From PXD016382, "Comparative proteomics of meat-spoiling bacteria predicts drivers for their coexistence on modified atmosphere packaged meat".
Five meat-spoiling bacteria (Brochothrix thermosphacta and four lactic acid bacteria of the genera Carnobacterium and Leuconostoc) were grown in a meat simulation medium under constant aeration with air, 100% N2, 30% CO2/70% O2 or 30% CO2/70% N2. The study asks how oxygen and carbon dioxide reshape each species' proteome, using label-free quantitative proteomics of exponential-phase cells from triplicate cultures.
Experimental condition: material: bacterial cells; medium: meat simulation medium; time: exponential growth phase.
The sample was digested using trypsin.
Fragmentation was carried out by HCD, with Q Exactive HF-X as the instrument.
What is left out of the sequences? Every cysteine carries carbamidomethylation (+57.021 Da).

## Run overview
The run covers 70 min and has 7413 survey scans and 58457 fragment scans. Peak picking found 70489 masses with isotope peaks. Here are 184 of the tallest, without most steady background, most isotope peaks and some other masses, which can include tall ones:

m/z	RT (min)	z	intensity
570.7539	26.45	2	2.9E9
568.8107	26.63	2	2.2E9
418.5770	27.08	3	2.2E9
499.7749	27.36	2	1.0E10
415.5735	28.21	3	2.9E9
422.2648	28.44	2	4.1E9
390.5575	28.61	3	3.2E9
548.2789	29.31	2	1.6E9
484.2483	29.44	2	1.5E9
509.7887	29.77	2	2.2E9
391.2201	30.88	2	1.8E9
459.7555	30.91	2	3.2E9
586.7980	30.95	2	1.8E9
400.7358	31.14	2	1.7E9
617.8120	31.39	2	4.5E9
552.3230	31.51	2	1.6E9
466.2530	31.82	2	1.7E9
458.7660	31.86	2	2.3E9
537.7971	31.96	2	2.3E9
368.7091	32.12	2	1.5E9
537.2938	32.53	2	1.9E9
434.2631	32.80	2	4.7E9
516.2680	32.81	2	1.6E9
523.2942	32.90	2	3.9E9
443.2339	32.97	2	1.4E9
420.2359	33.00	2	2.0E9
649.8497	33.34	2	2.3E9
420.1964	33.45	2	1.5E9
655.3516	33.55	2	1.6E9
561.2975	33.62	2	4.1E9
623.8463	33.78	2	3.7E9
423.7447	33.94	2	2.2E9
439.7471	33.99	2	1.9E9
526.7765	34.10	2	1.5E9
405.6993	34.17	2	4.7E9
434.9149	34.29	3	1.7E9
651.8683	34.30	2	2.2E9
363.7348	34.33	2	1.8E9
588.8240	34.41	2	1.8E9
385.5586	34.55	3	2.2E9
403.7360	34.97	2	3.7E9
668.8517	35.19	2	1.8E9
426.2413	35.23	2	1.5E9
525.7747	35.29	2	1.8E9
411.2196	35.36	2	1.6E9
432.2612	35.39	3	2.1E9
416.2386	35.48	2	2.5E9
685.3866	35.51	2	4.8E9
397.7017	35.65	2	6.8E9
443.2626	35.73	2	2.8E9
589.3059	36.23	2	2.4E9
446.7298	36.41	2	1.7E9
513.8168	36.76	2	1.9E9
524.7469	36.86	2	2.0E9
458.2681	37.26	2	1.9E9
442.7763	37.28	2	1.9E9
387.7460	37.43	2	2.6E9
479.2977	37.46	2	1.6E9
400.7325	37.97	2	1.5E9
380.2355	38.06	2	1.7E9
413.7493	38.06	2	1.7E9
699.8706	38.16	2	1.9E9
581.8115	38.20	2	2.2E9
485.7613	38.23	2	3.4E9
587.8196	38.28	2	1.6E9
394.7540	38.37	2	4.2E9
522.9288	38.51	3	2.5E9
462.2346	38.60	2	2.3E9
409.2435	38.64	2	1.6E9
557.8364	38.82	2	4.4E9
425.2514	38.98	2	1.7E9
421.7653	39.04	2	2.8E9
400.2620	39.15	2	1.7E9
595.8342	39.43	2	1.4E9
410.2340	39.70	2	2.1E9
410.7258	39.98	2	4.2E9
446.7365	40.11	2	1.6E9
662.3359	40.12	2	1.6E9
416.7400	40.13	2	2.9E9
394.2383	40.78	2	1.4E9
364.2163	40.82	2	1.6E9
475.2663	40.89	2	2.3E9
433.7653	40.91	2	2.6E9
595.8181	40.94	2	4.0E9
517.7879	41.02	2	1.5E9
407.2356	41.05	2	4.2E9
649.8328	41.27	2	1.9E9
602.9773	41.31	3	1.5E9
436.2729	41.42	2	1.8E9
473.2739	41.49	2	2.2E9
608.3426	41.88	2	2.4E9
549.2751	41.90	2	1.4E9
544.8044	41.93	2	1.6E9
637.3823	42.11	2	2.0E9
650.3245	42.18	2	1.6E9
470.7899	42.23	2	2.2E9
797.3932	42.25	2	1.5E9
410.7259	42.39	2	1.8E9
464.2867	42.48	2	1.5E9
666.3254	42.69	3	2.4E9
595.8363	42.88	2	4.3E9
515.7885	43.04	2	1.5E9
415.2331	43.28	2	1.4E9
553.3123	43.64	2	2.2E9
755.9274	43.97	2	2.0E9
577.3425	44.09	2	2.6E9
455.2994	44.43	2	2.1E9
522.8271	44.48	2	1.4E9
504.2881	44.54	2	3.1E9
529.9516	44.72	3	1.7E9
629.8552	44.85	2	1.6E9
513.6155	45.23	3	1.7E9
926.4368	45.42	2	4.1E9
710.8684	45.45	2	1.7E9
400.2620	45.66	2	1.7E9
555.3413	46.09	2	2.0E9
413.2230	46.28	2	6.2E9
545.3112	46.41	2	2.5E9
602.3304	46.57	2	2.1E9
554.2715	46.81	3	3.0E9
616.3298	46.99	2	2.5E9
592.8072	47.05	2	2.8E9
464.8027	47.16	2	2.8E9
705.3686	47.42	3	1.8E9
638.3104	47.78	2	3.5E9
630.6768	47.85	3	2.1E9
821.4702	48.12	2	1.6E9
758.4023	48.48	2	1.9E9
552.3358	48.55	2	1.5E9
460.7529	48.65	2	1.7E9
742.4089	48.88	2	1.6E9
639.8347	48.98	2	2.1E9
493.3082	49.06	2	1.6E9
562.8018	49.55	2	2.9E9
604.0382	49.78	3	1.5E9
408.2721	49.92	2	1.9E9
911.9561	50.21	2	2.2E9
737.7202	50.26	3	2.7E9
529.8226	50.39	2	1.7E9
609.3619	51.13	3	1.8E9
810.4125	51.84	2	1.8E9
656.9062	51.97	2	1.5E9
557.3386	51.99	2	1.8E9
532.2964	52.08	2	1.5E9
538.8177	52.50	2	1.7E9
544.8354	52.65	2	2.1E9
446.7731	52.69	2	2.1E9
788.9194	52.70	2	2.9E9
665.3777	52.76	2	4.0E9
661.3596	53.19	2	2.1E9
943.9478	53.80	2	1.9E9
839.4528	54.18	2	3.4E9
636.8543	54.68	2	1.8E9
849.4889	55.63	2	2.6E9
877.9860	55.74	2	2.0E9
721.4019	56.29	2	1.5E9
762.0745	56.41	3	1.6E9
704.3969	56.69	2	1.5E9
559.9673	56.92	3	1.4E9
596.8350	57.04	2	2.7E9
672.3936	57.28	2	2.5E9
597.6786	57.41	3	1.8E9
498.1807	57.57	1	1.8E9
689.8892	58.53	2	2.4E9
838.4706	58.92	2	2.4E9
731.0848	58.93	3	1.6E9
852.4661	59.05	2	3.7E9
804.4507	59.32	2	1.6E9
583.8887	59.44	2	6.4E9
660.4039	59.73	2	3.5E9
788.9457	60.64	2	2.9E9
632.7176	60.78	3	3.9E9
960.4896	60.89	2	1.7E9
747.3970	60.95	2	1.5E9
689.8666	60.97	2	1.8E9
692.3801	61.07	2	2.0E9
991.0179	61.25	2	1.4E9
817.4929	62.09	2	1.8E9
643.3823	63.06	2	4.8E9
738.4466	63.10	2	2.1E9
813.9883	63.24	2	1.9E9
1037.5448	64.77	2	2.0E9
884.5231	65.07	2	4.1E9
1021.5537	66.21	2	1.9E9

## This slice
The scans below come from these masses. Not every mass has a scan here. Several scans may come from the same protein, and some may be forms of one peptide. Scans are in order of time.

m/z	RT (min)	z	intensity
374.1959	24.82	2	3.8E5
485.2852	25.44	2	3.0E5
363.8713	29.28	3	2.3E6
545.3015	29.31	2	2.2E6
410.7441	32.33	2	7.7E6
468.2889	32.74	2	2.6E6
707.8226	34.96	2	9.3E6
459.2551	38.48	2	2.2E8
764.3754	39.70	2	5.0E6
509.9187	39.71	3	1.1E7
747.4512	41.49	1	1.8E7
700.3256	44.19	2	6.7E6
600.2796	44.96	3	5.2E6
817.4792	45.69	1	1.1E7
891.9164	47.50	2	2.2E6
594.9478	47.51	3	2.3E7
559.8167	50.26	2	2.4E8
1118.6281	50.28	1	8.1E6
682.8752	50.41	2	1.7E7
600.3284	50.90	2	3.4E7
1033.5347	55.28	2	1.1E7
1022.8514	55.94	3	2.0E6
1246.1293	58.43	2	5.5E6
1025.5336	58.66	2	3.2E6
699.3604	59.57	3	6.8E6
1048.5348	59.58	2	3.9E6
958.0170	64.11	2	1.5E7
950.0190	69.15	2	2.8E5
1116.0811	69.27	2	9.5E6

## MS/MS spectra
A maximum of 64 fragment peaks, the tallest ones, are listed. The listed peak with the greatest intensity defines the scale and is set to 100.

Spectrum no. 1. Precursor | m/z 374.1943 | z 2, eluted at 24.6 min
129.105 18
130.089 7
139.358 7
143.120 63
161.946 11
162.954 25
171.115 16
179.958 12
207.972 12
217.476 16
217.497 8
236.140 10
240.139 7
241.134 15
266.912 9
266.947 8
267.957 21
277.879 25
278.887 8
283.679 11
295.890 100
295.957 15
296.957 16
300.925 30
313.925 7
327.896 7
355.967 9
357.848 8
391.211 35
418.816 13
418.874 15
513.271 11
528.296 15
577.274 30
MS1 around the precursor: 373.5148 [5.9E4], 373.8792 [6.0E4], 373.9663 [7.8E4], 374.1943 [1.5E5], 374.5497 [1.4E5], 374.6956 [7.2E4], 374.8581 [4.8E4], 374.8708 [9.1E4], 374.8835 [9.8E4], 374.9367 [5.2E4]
Ranked matches: no peptide assigned

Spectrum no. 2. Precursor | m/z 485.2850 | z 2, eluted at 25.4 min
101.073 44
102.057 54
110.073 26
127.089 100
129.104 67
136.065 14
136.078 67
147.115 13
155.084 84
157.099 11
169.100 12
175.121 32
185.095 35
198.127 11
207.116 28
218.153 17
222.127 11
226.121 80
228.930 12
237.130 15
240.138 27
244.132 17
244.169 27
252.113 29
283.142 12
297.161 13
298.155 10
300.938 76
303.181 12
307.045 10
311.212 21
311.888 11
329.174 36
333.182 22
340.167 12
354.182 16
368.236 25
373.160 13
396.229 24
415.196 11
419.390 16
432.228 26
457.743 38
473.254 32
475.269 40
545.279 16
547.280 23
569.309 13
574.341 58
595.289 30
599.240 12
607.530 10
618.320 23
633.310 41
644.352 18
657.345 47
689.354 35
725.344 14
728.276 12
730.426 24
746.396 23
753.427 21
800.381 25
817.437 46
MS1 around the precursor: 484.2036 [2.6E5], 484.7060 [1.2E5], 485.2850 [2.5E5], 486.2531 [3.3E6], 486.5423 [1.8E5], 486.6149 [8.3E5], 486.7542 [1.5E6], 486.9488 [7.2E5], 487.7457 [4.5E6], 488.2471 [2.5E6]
Ranked matches:
* [-17.0265]-QKGVVATQR (prob. 90%)
From: Glycerol uptake operon antiterminator regulatory protein (glpP, A0A2X0QNC3)
Fragment ions:
y1	175.121
y2	303.181
y4	475.269
y5	574.341
y7	730.426
b2	240.138
b3	297.161
b4	396.229
b2-H2O	222.127
a4	368.236
imm. Q	101.073
Probably mixed in: GPAIM[+15.9949]PGGQK [z=2] - y1 147.115, b2 155.084, b3 226.121, y6 633.310, y7 746.396, y8 817.437

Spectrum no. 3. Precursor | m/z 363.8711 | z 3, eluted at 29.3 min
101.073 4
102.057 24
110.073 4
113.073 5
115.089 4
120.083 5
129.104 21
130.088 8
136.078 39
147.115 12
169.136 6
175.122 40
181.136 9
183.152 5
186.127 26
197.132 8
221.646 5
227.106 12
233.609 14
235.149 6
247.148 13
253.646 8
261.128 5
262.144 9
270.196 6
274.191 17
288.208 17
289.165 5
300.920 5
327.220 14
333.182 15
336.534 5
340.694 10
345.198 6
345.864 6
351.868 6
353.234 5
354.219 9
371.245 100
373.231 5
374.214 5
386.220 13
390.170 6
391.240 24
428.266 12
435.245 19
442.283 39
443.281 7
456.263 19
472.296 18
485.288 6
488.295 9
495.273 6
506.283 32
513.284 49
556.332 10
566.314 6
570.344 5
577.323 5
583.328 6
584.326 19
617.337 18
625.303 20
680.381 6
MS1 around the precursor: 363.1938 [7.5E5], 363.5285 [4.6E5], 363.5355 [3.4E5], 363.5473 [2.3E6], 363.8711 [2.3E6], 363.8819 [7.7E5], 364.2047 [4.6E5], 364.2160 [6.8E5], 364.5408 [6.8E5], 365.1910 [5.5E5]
Ranked matches:
* RIGEGAAM[+15.9949]LR (prob. 98%)
From: Pyridoxal 5'-phosphate synthase subunit PdxS (pdxS, A0A1D2KR74)
Fragment ions:
y1	175.122
y2	288.208
y3	435.245
y4	506.283
y4²⁺	253.646
y5	577.323
y5²⁺	289.165
b2	270.196
b3	327.220
b4	456.263
b5	513.284
b6	584.326
y4-CH4SO	442.283
y4-CH4SO²⁺	221.646
y6-CH4SO	570.344
b5-H2O	495.273
b6-H2O	566.314
a4	428.266
a5	485.288
a6	556.332
imm. E	102.057
Probably mixed in: KVYPETPVR [z=3] - y2 274.191, y3 371.245, b3 391.240, y4 472.296, b4 488.295, b5 617.337

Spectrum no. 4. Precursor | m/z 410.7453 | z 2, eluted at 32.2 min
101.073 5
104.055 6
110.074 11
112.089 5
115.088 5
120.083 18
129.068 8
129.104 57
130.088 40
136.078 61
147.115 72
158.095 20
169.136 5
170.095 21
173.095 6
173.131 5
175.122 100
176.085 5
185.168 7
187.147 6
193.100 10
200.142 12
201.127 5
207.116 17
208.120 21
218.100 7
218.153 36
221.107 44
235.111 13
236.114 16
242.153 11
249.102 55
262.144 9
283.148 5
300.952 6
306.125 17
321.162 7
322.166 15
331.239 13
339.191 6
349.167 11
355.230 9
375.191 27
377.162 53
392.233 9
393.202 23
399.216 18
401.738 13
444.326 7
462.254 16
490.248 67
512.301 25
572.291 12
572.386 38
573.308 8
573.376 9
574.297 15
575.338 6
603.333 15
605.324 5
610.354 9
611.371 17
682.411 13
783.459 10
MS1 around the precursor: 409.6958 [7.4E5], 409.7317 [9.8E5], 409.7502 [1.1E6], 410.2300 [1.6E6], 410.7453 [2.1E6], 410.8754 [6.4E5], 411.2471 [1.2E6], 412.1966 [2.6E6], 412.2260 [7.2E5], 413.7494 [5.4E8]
Ranked matches:
* [-17.0265]-QHGALLAK (prob. 99%)
From: Low specificity L-threonine aldolase (CNY62_00475, A0A1D2LK26)
Fragment ions:
y1	147.115
y2	218.153
y3	331.239
y4	444.326
y6	572.386
y7²⁺	355.230
b2	249.102
b3	306.125
b4	377.162
b5	490.248
b6	603.333
y1-H2O	129.104
y1-NH3	130.088
y2-H2O	200.142
y2-NH3	201.127
a2	221.107
a4	349.167
a5	462.254
a6	575.338
p-H2O²⁺	401.738
GAL internal	242.153
imm. Q	101.073
imm. H	110.074

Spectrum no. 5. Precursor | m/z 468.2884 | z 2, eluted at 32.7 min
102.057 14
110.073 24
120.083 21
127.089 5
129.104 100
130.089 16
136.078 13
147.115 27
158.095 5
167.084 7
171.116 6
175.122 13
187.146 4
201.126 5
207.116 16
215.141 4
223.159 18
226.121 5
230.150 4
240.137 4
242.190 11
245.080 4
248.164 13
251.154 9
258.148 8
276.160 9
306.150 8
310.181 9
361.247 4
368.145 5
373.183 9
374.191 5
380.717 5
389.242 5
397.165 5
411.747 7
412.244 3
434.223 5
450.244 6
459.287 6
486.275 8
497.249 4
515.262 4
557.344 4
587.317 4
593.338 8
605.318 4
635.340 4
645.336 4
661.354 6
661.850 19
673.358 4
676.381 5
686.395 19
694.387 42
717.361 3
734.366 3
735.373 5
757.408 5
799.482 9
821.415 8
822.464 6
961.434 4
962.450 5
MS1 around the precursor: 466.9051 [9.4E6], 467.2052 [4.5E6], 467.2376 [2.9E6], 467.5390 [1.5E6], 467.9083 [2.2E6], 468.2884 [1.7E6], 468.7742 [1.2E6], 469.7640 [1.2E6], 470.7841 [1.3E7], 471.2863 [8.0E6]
Ranked matches:
* LKTGFIEK (prob. 99%)
From: Low specificity L-threonine aldolase (CNY62_00475, A0A1D2LK26)
Fragment ions:
y1	147.115
y2	276.160
y3	389.242
y5	593.338
y6	694.387
y7²⁺	411.747
b2	242.190
y1-H2O	129.104
y1-NH3	130.089
y2-H2O	258.148
y6-H2O	676.381
p-H2O²⁺	459.287
TGF internal	306.150
imm. E	102.057
imm. F	120.083

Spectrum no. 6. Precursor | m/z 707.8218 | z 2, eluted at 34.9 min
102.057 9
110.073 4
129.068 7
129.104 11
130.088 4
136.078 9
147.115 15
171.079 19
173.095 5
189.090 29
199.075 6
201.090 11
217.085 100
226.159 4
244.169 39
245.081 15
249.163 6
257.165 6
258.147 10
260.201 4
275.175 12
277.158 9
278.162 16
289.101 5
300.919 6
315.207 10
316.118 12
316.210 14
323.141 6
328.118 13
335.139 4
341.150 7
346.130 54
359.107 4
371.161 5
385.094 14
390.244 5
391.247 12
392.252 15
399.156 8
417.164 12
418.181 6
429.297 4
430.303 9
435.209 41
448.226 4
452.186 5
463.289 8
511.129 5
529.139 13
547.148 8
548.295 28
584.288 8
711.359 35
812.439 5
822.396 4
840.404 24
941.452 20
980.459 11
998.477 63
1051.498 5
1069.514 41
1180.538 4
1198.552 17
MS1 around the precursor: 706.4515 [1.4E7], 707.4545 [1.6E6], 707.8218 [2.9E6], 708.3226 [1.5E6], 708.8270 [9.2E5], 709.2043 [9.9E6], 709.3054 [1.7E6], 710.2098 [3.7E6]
Ranked matches:
* TDEAGTEYLCQK (prob. 99%)
From: Glycerol uptake operon antiterminator regulatory protein (glpP, A0A2X0QNC3)
Fragment ions:
y1	147.115
y2	275.175
y3	435.209
y4	548.295
y5	711.359
y6	840.404
y7	941.452
y8	998.477
y9	1069.514
y10	1198.552
b2	217.085
b3	346.130
b4	417.164
y1-H2O	129.104
y1-NH3	130.088
y2-H2O	257.165
y2-NH3	258.147
y3-NH3	418.181
y6-H2O	822.396
y8-H2O	980.459
y9-H2O	1051.498
y10-H2O	1180.538
b2-H2O	199.075
b3-H2O	328.118
b4-H2O	399.156
a2	189.090
AG internal	129.068
EA-CO internal	173.095
EA internal	201.090
DE internal	245.081
YL-CO internal	249.163
YL internal	277.158
CQ internal	289.101
DEA internal	316.118
imm. E	102.057
imm. Y	136.078

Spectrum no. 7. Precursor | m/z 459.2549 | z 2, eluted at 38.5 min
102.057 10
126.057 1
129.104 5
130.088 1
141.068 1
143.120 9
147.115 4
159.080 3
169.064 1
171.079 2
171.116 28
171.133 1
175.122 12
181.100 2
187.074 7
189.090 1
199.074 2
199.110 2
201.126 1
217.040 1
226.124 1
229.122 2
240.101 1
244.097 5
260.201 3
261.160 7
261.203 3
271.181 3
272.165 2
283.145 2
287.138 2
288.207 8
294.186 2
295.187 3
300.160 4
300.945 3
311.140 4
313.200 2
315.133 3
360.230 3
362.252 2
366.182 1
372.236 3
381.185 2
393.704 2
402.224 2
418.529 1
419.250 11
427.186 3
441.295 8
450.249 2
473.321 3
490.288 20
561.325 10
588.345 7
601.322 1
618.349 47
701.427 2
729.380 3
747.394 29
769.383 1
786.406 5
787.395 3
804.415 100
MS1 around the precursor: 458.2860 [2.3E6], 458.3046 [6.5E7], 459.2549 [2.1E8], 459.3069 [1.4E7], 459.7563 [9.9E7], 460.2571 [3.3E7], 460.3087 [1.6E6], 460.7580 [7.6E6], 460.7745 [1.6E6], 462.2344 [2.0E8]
Ranked matches:
* IGEGAAMLR (prob. 99%)
From: Pyridoxal 5'-phosphate synthase subunit PdxS (pdxS, A0A1D2KR74)
Fragment ions:
y1	175.122
y2	288.207
y3	419.250
y4	490.288
y5	561.325
y6	618.349
y7	747.394
y8	804.415
b2	171.116
b3	300.160
y2-NH3	271.181
y3-NH3	402.224
y6-NH3	601.322
y7-H2O	729.380
y8-H2O	786.406
y8-NH3	787.395
y8-H2O²⁺	393.704
a2	143.120
a3	272.165
p-H2O²⁺	450.249
GE-CO internal	159.080
GE-H2O internal	169.064
GE internal	187.074
GEG internal	244.097
GEGA internal	315.133
imm. E	102.057

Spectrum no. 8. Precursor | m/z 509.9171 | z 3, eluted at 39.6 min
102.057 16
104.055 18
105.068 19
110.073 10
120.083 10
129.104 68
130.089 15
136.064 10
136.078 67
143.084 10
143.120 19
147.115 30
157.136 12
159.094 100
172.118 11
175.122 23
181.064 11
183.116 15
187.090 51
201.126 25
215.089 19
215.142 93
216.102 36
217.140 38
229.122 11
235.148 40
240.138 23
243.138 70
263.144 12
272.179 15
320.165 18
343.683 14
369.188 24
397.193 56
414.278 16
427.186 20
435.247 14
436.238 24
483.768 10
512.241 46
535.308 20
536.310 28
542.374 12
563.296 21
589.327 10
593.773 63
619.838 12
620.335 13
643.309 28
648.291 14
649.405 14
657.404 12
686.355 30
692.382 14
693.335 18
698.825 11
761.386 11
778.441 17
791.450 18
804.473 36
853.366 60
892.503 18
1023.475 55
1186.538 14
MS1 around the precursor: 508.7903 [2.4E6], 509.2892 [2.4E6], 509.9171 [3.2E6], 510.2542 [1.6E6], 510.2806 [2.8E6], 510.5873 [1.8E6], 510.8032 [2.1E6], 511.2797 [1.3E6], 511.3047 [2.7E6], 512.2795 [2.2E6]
Ranked matches:
* LEVYGICEECKK (prob. 99%)
From: Transcriptional regulator (Fur family) Peroxide operon regulator PerR (perR, A0A1D2LFS7)
Fragment ions:
y1	147.115
y3	435.247
y5	693.335
y6	853.366
y6²⁺	427.186
y8	1023.475
y8²⁺	512.241
y9	1186.538
y9²⁺	593.773
y10²⁺	643.309
b2	243.138
y1-H2O	129.104
y1-NH3	130.089
y11-H2O²⁺	698.825
a2	215.142
VYG internal	320.165
imm. E	102.057
imm. Y	136.078

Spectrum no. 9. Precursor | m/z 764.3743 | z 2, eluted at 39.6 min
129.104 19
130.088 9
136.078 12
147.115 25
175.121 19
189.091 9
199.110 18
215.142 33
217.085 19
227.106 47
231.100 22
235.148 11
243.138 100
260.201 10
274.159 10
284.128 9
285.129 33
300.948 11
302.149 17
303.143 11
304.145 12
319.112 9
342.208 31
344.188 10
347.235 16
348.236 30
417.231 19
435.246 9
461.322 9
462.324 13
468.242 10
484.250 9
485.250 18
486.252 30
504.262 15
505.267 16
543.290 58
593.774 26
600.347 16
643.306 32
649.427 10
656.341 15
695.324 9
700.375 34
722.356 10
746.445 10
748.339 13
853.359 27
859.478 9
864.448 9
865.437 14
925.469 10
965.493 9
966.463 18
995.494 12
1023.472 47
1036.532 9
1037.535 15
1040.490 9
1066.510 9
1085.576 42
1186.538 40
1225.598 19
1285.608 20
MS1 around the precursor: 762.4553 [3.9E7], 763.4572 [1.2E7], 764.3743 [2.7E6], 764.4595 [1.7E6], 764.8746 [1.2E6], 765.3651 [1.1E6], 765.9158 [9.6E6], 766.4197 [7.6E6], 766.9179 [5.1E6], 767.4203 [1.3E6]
The same neutral mass as scan 8, in a different charge state and at about the same time. Recurring here: that scan's b2, y1, y3, y6, y8, y9, y9²⁺ and y10²⁺.
Ranked matches:
* LEVYGICEECKK (prob. 99%)
From: Transcriptional regulator (Fur family) Peroxide operon regulator PerR (perR, A0A1D2LFS7)
Fragment ions:
y1	147.115
y3	435.246
y6	853.359
y7	966.463
y8	1023.472
y9	1186.538
y9²⁺	593.774
y10	1285.608
y10²⁺	643.306
b2	243.138
b3	342.208
b4	505.267
y1-H2O	129.104
y1-NH3	130.088
y3-H2O	417.231
a2	215.142
imm. Y	136.078

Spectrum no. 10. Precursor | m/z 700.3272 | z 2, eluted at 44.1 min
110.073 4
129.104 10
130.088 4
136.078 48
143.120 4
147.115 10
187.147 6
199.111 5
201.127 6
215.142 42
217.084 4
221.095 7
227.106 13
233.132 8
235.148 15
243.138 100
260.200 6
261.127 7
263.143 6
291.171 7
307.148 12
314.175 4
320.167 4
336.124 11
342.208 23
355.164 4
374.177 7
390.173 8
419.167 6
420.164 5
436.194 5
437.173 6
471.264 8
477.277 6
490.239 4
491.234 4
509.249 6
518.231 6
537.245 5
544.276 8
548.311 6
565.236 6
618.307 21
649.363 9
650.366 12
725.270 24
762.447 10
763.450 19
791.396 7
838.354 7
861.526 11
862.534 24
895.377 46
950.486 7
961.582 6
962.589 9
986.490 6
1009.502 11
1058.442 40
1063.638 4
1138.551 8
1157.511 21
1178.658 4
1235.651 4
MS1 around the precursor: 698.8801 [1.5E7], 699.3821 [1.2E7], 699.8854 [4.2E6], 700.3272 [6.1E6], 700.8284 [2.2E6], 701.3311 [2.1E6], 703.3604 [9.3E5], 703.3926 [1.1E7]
Against scan 8, this peptide measures about 128.09 Da lighter. Shared peaks include scan 8's b2 and y1. Shifted by that mass: scan 8's y3 to 307.148 (y2 here), y5 to 565.236 (y4 here), y6 to 725.270 (y5 here), y8 to 895.377 (y7 here), y9 to 1058.442 (y8 here).
Ranked matches:
* LEVYGICEECK (prob. 99%)
From: Transcriptional regulator (Fur family) Peroxide operon regulator PerR (perR, A0A1D2LFS7)
Fragment ions:
y1	147.115
y2	307.148
y3	436.194
y4	565.236
y5	725.270
y6	838.354
y7	895.377
y8	1058.442
y9	1157.511
b2	243.138
b3	342.208
y1-H2O	129.104
y1-NH3	130.088
y3-NH3	419.167
a2	215.142
VY-CO internal	235.148
VY internal	263.143
VYG internal	320.167
imm. Y	136.078
Probably mixed in: YGDTVVLTASVGSK [z=2] - b2 221.095, y3 291.171, b3 336.124, b4 437.173, y5 477.277, y6 548.311, y7 649.363, y8 762.447

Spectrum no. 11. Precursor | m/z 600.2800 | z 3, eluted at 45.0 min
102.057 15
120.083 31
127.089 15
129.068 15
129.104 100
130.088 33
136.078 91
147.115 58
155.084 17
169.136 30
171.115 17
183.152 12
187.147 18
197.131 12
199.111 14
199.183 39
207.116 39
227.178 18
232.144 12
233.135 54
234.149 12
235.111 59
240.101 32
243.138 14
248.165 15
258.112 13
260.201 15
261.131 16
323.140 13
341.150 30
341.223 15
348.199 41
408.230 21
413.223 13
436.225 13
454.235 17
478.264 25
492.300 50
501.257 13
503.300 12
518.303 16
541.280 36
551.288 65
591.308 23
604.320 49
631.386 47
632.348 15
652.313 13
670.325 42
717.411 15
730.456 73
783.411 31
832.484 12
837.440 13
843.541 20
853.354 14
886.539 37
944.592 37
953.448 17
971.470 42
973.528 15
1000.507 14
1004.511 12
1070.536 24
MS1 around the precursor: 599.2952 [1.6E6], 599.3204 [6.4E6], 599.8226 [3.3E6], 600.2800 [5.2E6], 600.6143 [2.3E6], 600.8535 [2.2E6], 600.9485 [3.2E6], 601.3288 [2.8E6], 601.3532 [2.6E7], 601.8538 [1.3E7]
Ranked matches:
* M[+15.9949]ISFENDYLEGAHEK (prob. 90%)
From: Low specificity L-threonine aldolase (CNY62_00475, A0A1D2LK26)
Fragment ions:
y1	147.115
y3	413.223
y3²⁺	207.116
y5	541.280
y6	670.325
y7	783.411
b2	261.131
b7	853.354
y1-H2O	129.104
y1-NH3	130.088
y6-H2O	652.313
b2-CH4SO	197.131
a2	233.135
EGA-H2O internal	240.101
EGA internal	258.112
ISF internal	348.199
imm. E	102.057
imm. F	120.083
imm. Y	136.078

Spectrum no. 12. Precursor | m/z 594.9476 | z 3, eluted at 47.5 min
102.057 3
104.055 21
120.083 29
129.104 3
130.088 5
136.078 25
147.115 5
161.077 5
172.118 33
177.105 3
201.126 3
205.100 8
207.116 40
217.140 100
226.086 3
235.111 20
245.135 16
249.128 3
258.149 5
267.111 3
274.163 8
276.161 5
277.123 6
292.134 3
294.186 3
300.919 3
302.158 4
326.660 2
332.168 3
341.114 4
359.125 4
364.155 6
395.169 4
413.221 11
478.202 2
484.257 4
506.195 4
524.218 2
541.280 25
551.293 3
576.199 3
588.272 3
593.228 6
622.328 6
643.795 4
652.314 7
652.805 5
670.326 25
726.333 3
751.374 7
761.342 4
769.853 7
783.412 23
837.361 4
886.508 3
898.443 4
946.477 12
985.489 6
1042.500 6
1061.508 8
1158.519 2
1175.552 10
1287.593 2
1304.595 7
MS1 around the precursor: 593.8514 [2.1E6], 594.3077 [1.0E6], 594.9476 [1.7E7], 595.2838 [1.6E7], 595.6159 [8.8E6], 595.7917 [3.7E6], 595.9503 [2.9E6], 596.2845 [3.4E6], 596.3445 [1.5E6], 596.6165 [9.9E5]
Compared with scan 11, this peptide measures about 16.00 Da lighter. The peaks in common include scan 11's y1, y3, y3²⁺, y5, y6 and y7. Moved by the same mass: that scan's b2 to 245.135, b7 to 837.361.
Ranked matches:
* MISFENDYLEGAHEK (prob. 99%)
From: Low specificity L-threonine aldolase (CNY62_00475, A0A1D2LK26)
Fragment ions:
y1	147.115
y2	276.161
y3	413.221
y3²⁺	207.116
y4	484.257
y5	541.280
y6	670.326
y7	783.412
y8	946.477
y9	1061.508
y10	1175.552
y11	1304.595
y11²⁺	652.805
y12²⁺	726.333
y13²⁺	769.853
b2	245.135
b3	332.168
b7	837.361
y1-H2O	129.104
y1-NH3	130.088
y2-H2O	258.149
y6-H2O	652.314
y6-H2O²⁺	326.660
y10-NH3	1158.519
y11-H2O²⁺	643.795
y13-NH3²⁺	761.342
a2	217.140
IS internal	201.126
SF internal	235.111
FE-CO internal	249.128
HE internal	267.111
FE internal	277.123
END-H2O internal	341.114
END internal	359.125
SFE internal	364.155
SFEN internal	478.202
FEND internal	506.195
imm. E	102.057
imm. M	104.055
imm. F	120.083
imm. Y	136.078
Probably mixed in: FGSFEAFQEK [z=2] - b2 205.100, b3 292.134, y4 551.293, y5 622.328, y6 751.374, y7 898.443, y9 1042.500

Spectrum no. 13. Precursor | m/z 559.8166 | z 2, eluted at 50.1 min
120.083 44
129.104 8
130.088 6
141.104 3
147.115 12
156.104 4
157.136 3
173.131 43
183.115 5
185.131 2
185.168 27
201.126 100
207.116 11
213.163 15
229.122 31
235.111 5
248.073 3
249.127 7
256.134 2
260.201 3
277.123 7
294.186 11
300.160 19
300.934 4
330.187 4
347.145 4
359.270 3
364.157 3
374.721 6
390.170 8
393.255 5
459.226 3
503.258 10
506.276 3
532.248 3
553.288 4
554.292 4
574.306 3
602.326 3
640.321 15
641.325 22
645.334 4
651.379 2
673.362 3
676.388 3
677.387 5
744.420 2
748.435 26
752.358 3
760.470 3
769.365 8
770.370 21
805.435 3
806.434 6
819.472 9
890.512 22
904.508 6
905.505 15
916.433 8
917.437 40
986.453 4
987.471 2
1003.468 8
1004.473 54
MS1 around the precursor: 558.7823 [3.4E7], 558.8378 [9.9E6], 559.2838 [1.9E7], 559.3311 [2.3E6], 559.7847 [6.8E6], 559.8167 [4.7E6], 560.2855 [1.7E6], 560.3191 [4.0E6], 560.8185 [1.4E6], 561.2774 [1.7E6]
Ranked matches:
* DIAAPYELVK (prob. 99%)
From: Pyridoxal 5'-phosphate synthase subunit PdxS (pdxS, A0A1D2KR74)
Fragment ions:
y1	147.115
y3	359.270
y5	651.379
y6	748.435
y6²⁺	374.721
y7	819.472
y8	890.512
b2	229.122
b3	300.160
y1-H2O	129.104
y1-NH3	130.088
a2	201.126
PYE internal	390.170
PYEL internal	503.258
PYELV internal	602.326

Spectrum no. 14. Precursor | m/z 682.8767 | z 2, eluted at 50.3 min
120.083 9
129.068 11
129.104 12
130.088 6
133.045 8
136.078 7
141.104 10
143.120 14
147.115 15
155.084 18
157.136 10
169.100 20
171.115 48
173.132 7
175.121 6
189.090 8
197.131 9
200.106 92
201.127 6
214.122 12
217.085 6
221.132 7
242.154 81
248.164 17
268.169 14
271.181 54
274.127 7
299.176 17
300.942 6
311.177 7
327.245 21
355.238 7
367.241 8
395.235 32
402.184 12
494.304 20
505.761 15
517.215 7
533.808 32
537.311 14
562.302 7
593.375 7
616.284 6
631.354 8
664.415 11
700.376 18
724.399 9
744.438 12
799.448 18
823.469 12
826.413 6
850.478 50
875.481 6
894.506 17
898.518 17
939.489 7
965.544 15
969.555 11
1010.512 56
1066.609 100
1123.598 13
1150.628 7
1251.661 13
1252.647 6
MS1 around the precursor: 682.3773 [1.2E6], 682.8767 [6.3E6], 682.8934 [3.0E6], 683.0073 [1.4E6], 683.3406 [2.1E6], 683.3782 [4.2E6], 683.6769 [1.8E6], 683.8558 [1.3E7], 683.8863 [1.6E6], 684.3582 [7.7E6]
Ranked matches:
* IGALCGEAVVFTK (prob. 99%)
From: Low specificity L-threonine aldolase (CNY62_00475, A0A1D2LK26)
Fragment ions:
y1	147.115
y2	248.164
y3	395.235
y4	494.304
y5	593.375
y6	664.415
y8	850.478
y9	1010.512
y9²⁺	505.761
y10	1123.598
y10²⁺	562.302
y12	1251.661
b2	171.115
b3	242.154
b4	355.238
y1-H2O	129.104
y1-NH3	130.088
a2	143.120
a4	327.245
GALC internal	402.184
imm. F	120.083
imm. C(cam)	133.045
Probably mixed in: DTGGAAAVESLTFK [z=2] - b2 217.085, y6 724.399, y7 823.469, y8 894.506, y9 965.544, y12 1150.628

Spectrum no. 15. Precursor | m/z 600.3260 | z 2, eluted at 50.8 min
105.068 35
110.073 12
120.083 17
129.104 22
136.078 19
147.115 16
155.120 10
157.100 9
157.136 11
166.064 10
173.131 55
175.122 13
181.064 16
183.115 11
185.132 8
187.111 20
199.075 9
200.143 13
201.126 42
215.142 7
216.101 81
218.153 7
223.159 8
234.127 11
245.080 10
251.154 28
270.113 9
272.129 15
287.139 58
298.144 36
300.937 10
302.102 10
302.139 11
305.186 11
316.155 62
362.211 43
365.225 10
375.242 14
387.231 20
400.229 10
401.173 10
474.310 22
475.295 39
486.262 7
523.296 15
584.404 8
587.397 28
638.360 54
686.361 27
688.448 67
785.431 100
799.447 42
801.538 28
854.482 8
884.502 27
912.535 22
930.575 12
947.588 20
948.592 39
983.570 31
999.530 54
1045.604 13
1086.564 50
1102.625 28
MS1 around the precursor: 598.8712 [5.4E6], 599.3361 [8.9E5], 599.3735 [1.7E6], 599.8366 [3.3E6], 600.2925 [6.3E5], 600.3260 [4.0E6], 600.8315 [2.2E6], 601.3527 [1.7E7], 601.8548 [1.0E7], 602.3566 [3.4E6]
Ranked matches:
* LSDVFYIGGTK (prob. 99%)
From: Low specificity L-threonine aldolase (CNY62_00475, A0A1D2LK26)
Fragment ions:
y1	147.115
y3	305.186
y4	362.211
y5	475.295
y6	638.360
y7	785.431
y8	884.502
y9	999.530
y10	1086.564
b2	201.126
b3	316.155
y1-H2O	129.104
b2-H2O	183.115
b3-H2O	298.144
a2	173.131
SDV internal	302.139
imm. F	120.083
imm. Y	136.078
Probably mixed in: SQAILYSAFAK [z=2] - b2 216.101, y2 218.153, b3 287.139, y3 365.225, y5 523.296, y6 686.361, y7 799.447, y8 912.535, y9 983.570

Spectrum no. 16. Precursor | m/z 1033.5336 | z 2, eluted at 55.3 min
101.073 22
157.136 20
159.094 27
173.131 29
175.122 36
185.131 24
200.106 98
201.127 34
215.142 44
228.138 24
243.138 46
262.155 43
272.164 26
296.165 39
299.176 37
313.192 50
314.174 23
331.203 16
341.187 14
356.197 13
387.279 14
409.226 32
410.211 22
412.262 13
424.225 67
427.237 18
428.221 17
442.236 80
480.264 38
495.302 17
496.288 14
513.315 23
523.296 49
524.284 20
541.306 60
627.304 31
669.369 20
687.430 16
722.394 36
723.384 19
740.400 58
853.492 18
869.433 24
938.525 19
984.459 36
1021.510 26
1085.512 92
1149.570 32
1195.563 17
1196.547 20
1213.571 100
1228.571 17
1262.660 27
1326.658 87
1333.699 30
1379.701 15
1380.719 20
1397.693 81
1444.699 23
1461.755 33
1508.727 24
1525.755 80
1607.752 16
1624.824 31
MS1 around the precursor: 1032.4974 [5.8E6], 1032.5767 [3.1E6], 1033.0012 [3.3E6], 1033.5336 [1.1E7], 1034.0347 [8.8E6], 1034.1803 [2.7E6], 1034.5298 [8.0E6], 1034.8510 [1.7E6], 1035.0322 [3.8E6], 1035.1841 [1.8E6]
Ranked matches:
* EIAQVQALQTDELM[+15.9949]AFSR (prob. 99%)
From: Pyridoxal 5'-phosphate synthase subunit PdxS (pdxS, A0A1D2KR74)
Fragment ions:
y1	175.122
y2	262.155
y3	409.226
y4	480.264
y5	627.304
y7	869.433
y8	984.459
y9	1085.512
y10	1213.571
y12	1397.693
y13	1525.755
y14	1624.824
b2	243.138
b3	314.174
b4	442.236
b5	541.306
b6	669.369
b7	740.400
b8	853.492
y9-CH4SO	1021.510
y10-CH4SO	1149.570
y10-H2O	1195.563
y10-NH3	1196.547
y11-CH4SO	1262.660
y12-CH4SO	1333.699
y13-CH4SO	1461.755
y13-NH3	1508.727
b3-H2O	296.165
b4-H2O	424.225
b5-H2O	523.296
b5-NH3	524.284
b7-H2O	722.394
b7-NH3	723.384
a2	215.142
IA-CO internal	157.136
IA internal	185.131
AQ internal	200.106
QV internal	228.138
AQV internal	299.176
IAQ internal	313.192
QVQ internal	356.197
IAQV internal	412.262
AQVQ internal	427.237
imm. Q	101.073

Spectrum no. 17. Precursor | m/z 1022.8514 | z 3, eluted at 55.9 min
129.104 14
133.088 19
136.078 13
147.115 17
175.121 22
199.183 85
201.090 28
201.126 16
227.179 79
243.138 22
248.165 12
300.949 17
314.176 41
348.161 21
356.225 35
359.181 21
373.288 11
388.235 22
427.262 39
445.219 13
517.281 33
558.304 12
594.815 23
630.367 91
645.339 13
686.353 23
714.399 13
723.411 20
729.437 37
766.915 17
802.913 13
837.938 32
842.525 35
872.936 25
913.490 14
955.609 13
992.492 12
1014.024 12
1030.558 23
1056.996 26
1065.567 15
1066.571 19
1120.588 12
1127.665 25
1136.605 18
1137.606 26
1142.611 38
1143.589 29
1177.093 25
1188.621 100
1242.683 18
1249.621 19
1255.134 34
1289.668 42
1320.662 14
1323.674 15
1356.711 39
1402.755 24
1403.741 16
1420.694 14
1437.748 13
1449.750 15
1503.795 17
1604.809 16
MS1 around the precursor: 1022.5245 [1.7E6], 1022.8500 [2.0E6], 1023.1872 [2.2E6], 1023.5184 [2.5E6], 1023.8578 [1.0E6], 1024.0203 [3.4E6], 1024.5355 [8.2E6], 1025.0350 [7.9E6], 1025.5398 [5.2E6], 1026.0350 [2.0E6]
Ranked matches:
* ILEAMGVDYIDESEVLTPADEEHHLLK (prob. 90%)
From: Pyridoxal 5'-phosphate synthase subunit PdxS (pdxS, A0A1D2KR74)
Fragment ions:
y1	147.115
y3	373.288
y10	1188.621
y10²⁺	594.815
y11	1289.668
y11²⁺	645.339
y12	1402.755
y20²⁺	1177.093
y22²⁺	1255.134
y23²⁺	1320.662
y25²⁺	1420.694
b2	227.179
b3	356.225
b4	427.262
b5	558.304
b7	714.399
b9	992.492
y1-H2O	129.104
a2	199.183
LEA internal	314.176
AMGV internal	359.181
LEAM internal	445.219
imm. Y	136.078

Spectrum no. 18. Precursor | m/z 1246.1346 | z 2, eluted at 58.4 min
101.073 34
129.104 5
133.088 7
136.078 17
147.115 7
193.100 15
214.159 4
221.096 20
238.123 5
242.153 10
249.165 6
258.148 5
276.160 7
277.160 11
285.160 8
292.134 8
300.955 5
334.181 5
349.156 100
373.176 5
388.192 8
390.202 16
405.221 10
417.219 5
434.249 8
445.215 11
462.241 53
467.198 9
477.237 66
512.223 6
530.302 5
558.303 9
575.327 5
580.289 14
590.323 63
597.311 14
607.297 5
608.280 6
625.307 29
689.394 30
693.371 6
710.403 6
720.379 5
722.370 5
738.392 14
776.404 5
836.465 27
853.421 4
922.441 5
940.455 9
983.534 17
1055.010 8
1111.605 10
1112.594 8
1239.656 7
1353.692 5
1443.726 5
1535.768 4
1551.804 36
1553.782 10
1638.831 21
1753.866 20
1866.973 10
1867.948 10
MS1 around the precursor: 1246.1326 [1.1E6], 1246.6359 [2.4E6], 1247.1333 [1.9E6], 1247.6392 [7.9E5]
Ranked matches:
* GYQLYLDSPTNQQFFVLSNEK (prob. 99%)
From: Low specificity L-threonine aldolase (CNY62_00475, A0A1D2LK26)
Fragment ions:
y1	147.115
y2	276.160
y3	390.202
y4	477.237
y5	590.323
y6	689.394
y7	836.465
y8	983.534
y9	1111.605
y10	1239.656
y11	1353.692
y13	1551.804
y13²⁺	776.404
y14	1638.831
y15	1753.866
b2	221.096
b3	349.156
b4	462.241
b5	625.307
b6	738.392
b7	853.421
b8	940.455
y1-H2O	129.104
y2-H2O	258.148
y3-NH3	373.176
b4-NH3	445.215
b5-H2O	607.297
b5-NH3	608.280
b6-H2O	720.379
b8-H2O	922.441
a2	193.100
a4	434.249
a5	597.311
QL-CO internal	214.159
QL internal	242.153
LY-CO internal	249.165
LY internal	277.160
YQ internal	292.134
YQL internal	405.221
imm. Q	101.073
imm. Y	136.078

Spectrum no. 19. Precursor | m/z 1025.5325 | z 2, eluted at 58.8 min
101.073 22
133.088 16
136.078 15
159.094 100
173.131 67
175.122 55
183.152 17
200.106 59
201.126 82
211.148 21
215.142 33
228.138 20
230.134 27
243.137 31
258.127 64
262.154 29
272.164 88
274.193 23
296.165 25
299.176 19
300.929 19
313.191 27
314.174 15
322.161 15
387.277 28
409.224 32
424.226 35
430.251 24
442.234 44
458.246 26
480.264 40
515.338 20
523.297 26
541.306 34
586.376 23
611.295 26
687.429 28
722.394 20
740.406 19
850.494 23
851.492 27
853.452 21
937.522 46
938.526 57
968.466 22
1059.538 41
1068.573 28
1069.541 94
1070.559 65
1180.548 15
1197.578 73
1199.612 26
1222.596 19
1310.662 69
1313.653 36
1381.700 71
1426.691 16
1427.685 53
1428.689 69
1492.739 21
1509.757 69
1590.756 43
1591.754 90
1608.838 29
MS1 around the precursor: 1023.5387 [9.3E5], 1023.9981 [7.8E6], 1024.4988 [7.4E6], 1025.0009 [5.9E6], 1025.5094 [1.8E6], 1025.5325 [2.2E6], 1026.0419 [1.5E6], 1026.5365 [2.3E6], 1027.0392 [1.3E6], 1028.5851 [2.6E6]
Relative to scan 16, the neutral mass is about 16.00 Da lighter. The peaks in common include scan 16's b3, b4, b5, b7, y1, y2, y3 and y4. Moved by the same mass: scan 16's y8 to 968.466, y10 to 1197.578, y12 to 1381.700, y13 to 1509.757, y14 to 1608.838.
Ranked matches:
* EIAQVQALQTDELMAFSR (prob. 99%)
From: Pyridoxal 5'-phosphate synthase subunit PdxS (pdxS, A0A1D2KR74)
Fragment ions:
y1	175.122
y2	262.154
y3	409.224
y4	480.264
y8	968.466
y10	1197.578
y11	1310.662
y12	1381.700
y13	1509.757
y14	1608.838
b2	243.137
b3	314.174
b4	442.234
b5	541.306
b7	740.406
y10-NH3	1180.548
y13-NH3	1492.739
b3-H2O	296.165
b4-H2O	424.226
b5-H2O	523.297
b7-H2O	722.394
a2	215.142
AQV internal	299.176
IAQ internal	313.191
imm. Q	101.073
Probably mixed in: TVAWYDNEMSYTAQLVR [z=2] - b2 201.126, b3 272.164, y2 274.193, y3 387.277, b4 458.246, y4 515.338, y5 586.376, y6 687.429, y7 850.494, y8 937.522, y9 1068.573, y12 1426.691

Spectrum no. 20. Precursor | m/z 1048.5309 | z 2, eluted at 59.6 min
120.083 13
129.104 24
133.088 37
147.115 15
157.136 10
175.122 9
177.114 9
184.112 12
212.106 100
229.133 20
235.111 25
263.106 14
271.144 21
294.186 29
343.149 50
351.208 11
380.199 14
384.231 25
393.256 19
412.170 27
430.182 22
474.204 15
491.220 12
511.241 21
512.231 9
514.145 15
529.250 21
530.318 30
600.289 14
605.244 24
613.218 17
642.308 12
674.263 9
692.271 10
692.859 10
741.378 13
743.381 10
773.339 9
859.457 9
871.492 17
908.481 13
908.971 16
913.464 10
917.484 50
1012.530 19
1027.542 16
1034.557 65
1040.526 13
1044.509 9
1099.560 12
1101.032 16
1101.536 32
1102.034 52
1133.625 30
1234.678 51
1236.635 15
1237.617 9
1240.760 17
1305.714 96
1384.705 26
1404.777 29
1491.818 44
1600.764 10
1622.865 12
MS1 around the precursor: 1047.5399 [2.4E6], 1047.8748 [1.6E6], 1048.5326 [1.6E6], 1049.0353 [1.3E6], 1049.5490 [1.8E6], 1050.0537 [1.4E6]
Ranked matches:
* DFPNMSVATVYNNLHVFK (prob. 99%)
From: Transcriptional regulator (Fur family) Peroxide operon regulator PerR (perR, A0A1D2LFS7)
Fragment ions:
y1	147.115
y2	294.186
y3	393.256
y4	530.318
y7	871.492
y8	1034.557
y9	1133.625
y10	1234.678
y11	1305.714
y12	1404.777
y13	1491.818
y14	1622.865
y16²⁺	917.484
b2	263.106
b4	474.204
b5	605.244
y1-H2O	129.104
y16-H2O²⁺	908.481
y16-NH3²⁺	908.971
b6-H2O	674.263
b7-H2O	773.339
a2	235.111
PN-CO internal	184.112
PN internal	212.106
PNM internal	343.149
PNMS internal	430.182
PNMSV internal	529.250
PNMSVA internal	600.289
imm. F	120.083

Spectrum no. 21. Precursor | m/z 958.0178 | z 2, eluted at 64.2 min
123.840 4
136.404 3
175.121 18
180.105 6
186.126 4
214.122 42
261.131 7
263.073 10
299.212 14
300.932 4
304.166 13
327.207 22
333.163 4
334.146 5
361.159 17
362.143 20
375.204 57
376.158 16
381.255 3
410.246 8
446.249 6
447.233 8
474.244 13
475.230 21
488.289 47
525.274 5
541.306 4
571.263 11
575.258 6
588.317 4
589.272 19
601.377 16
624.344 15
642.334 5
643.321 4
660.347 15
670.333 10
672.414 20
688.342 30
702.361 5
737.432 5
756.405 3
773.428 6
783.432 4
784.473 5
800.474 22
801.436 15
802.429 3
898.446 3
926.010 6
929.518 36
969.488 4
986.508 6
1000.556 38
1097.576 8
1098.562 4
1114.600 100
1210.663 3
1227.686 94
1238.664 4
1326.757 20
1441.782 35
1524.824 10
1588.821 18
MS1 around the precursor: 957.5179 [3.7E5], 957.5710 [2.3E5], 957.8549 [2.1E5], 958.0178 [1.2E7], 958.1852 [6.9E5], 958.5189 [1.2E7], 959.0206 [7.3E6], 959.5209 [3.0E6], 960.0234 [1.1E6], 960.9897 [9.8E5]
Ranked matches:
* GGVIM[+15.9949]DVINAEQAIIAER (prob. 99%)
From: Pyridoxal 5'-phosphate synthase subunit PdxS (pdxS, A0A1D2KR74)
Fragment ions:
y1	175.121
y2	304.166
y3	375.204
y4	488.289
y5	601.377
y6	672.414
y7	800.474
y8	929.518
y9	1000.556
y10	1114.600
y11	1227.686
y12	1326.757
y13	1441.782
y14	1588.821
b3	214.122
b4	327.207
b5	474.244
b6	589.272
b7	688.342
b8	801.436
b10	986.508
y10-NH3	1097.576
y11-NH3	1210.663
y14-CH4SO	1524.824
b5-CH4SO	410.246
b6-CH4SO	525.274
b6-H2O	571.263
b7-CH4SO	624.344
b7-H2O	670.333
b8-CH4SO	737.432
b9-NH3	898.446
b10-NH3	969.488
a3	186.126
a4	299.212
a5	446.249
a7	660.347
a8	773.428
p-CH4SO²⁺	926.010
IM[+15.9949] internal	261.131
M[+15.9949]D internal	263.073
M[+15.9949]DV internal	362.143
IM[+15.9949]D internal	376.158
VIM[+15.9949]D internal	475.230

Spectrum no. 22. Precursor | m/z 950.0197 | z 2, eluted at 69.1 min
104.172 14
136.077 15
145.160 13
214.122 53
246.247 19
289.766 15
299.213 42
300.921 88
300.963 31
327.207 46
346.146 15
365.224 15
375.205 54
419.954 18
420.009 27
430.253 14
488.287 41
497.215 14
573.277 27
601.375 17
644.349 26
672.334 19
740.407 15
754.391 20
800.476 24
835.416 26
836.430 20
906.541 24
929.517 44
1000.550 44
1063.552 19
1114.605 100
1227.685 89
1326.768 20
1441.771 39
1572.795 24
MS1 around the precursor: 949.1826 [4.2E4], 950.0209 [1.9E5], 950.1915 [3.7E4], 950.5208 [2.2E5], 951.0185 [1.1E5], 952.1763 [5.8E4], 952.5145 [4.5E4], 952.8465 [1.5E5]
Compared with scan 21, this peptide measures about 16.00 Da lighter. The peaks in common include that scan's y5, y7, y8, y9, y10, y11, y12 and y13. Shifted by that mass: that scan's b6 to 573.277, b7 to 672.334, y14 to 1572.795.
Ranked matches:
* GGVIMDVINAEQAIIAER (prob. 99%)
From: Pyridoxal 5'-phosphate synthase subunit PdxS (pdxS, A0A1D2KR74)
Fragment ions:
y3	375.205
y4	488.287
y5	601.375
y7	800.476
y8	929.517
y9	1000.550
y10	1114.605
y11	1227.685
y12	1326.768
y13	1441.771
y14	1572.795
b3	214.122
b4	327.207
b6	573.277
b7	672.334
a4	299.213
a7	644.349
MDV internal	346.146

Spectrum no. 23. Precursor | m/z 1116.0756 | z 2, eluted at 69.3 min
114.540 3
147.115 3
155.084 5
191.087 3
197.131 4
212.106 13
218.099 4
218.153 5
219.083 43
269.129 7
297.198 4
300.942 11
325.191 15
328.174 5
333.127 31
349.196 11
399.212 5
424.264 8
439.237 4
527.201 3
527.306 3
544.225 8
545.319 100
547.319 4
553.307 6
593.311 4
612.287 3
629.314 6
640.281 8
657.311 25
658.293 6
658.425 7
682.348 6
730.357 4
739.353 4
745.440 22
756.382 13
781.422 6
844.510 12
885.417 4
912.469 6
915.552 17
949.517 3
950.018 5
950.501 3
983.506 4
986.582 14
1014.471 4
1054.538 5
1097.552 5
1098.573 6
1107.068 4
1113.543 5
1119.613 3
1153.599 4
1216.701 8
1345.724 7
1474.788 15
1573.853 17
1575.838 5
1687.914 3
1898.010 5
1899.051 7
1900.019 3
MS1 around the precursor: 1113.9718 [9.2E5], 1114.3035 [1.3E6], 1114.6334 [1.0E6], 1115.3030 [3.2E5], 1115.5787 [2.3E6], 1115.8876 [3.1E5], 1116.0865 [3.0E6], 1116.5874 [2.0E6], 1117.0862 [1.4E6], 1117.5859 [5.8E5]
Ranked matches:
* M[+15.9949]ANPNIVEEVMAAVSIPVMAK at M+1 (prob. 90%)
From: Pyridoxal 5'-phosphate synthase subunit PdxS (pdxS, A0A1D2KR74)
Fragment ions:
y1	147.115
y2	218.153
y3	349.196
y5	545.319
y7	745.440
y8	844.510
y9	915.552
y10	986.582
y12	1216.701
y13	1345.724
y14	1474.788
y15	1573.853
y18²⁺	949.517
b2	219.083
b3	333.127
b5	544.225
b6	657.311
b7	756.382
b8	885.417
b9	1014.471
b10	1113.543
b2-CH4SO	155.084
b3-CH4SO	269.129
b5-NH3	527.201
b6-CH4SO	593.311
b6-NH3	640.281
b7-NH3	739.353
a2	191.087
a6	629.314
p-NH3²⁺	1107.068
PV internal	197.131
NP internal	212.106
PNI internal	325.191
PVM internal	328.174
PVMA internal	399.212
PNIV internal	424.264
NPNI internal	439.237
PNIVE internal	553.307
PNIVEE internal	682.348
y18²⁺ iso1	950.018

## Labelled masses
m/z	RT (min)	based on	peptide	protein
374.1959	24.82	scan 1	unlabelled	-
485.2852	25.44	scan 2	[-17.0265]-QKGVVATQR	glpP
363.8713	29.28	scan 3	RIGEGAAM[+15.9949]LR	pdxS
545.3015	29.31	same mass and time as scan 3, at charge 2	RIGEGAAM[+15.9949]LR	pdxS
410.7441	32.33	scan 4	[-17.0265]-QHGALLAK	Low specificity L-threonine aldolase (A0A1D2LK26)
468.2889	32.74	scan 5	LKTGFIEK	Low specificity L-threonine aldolase (A0A1D2LK26)
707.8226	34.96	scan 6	TDEAGTEYLCQK	glpP
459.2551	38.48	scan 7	IGEGAAMLR	pdxS
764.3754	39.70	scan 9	LEVYGICEECKK	perR
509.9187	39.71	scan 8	LEVYGICEECKK	perR
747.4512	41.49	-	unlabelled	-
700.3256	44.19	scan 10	LEVYGICEECK	perR
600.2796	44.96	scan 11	M[+15.9949]ISFENDYLEGAHEK	Low specificity L-threonine aldolase (A0A1D2LK26)
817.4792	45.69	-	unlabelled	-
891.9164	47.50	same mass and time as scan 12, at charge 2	MISFENDYLEGAHEK	Low specificity L-threonine aldolase (A0A1D2LK26)
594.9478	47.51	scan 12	MISFENDYLEGAHEK	Low specificity L-threonine aldolase (A0A1D2LK26)
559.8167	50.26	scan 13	DIAAPYELVK	pdxS
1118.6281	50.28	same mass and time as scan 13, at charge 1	DIAAPYELVK	pdxS
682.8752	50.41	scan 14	IGALCGEAVVFTK	Low specificity L-threonine aldolase (A0A1D2LK26)
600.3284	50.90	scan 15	LSDVFYIGGTK	Low specificity L-threonine aldolase (A0A1D2LK26)
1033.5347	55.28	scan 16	EIAQVQALQTDELM[+15.9949]AFSR	pdxS
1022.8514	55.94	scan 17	ILEAMGVDYIDESEVLTPADEEHHLLK	pdxS
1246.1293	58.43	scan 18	GYQLYLDSPTNQQFFVLSNEK	Low specificity L-threonine aldolase (A0A1D2LK26)
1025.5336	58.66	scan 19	EIAQVQALQTDELMAFSR	pdxS
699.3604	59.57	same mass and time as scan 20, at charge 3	DFPNMSVATVYNNLHVFK	perR
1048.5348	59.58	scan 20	DFPNMSVATVYNNLHVFK	perR
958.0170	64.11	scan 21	GGVIM[+15.9949]DVINAEQAIIAER	pdxS
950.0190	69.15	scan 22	GGVIMDVINAEQAIIAER	pdxS
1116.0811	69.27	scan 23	M[+15.9949]ANPNIVEEVMAAVSIPVMAK at M+1	pdxS

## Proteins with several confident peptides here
- Scans 2 and 6: 2 peptides of Glycerol uptake operon antiterminator regulatory protein (glpP, A0A2X0QNC3). These scans cover residues 64-75 and 94-102 of its 185 residues.
- Scans 3, 7, 13, 16, 17, 19, 21, 22 and 23: 7 peptides of Pyridoxal 5'-phosphate synthase subunit PdxS (pdxS, A0A1D2KR74). These scans cover residues 20-37, 62-82, 93-119, 139-148 and 171-198 of its 295 residues.
- Scans 4, 5, 11, 12, 14, 15 and 18: 6 peptides of Low specificity L-threonine aldolase (CNY62_00475, A0A1D2LK26). These scans cover residues 1-15, 196-219, 232-239 and 270-298 of its 341 residues.
- Scans 8, 9, 10 and 20: 3 peptides of Transcriptional regulator (Fur family) Peroxide operon regulator PerR (perR, A0A1D2LFS7). These scans cover residues 56-73 and 136-147 of its 149 residues.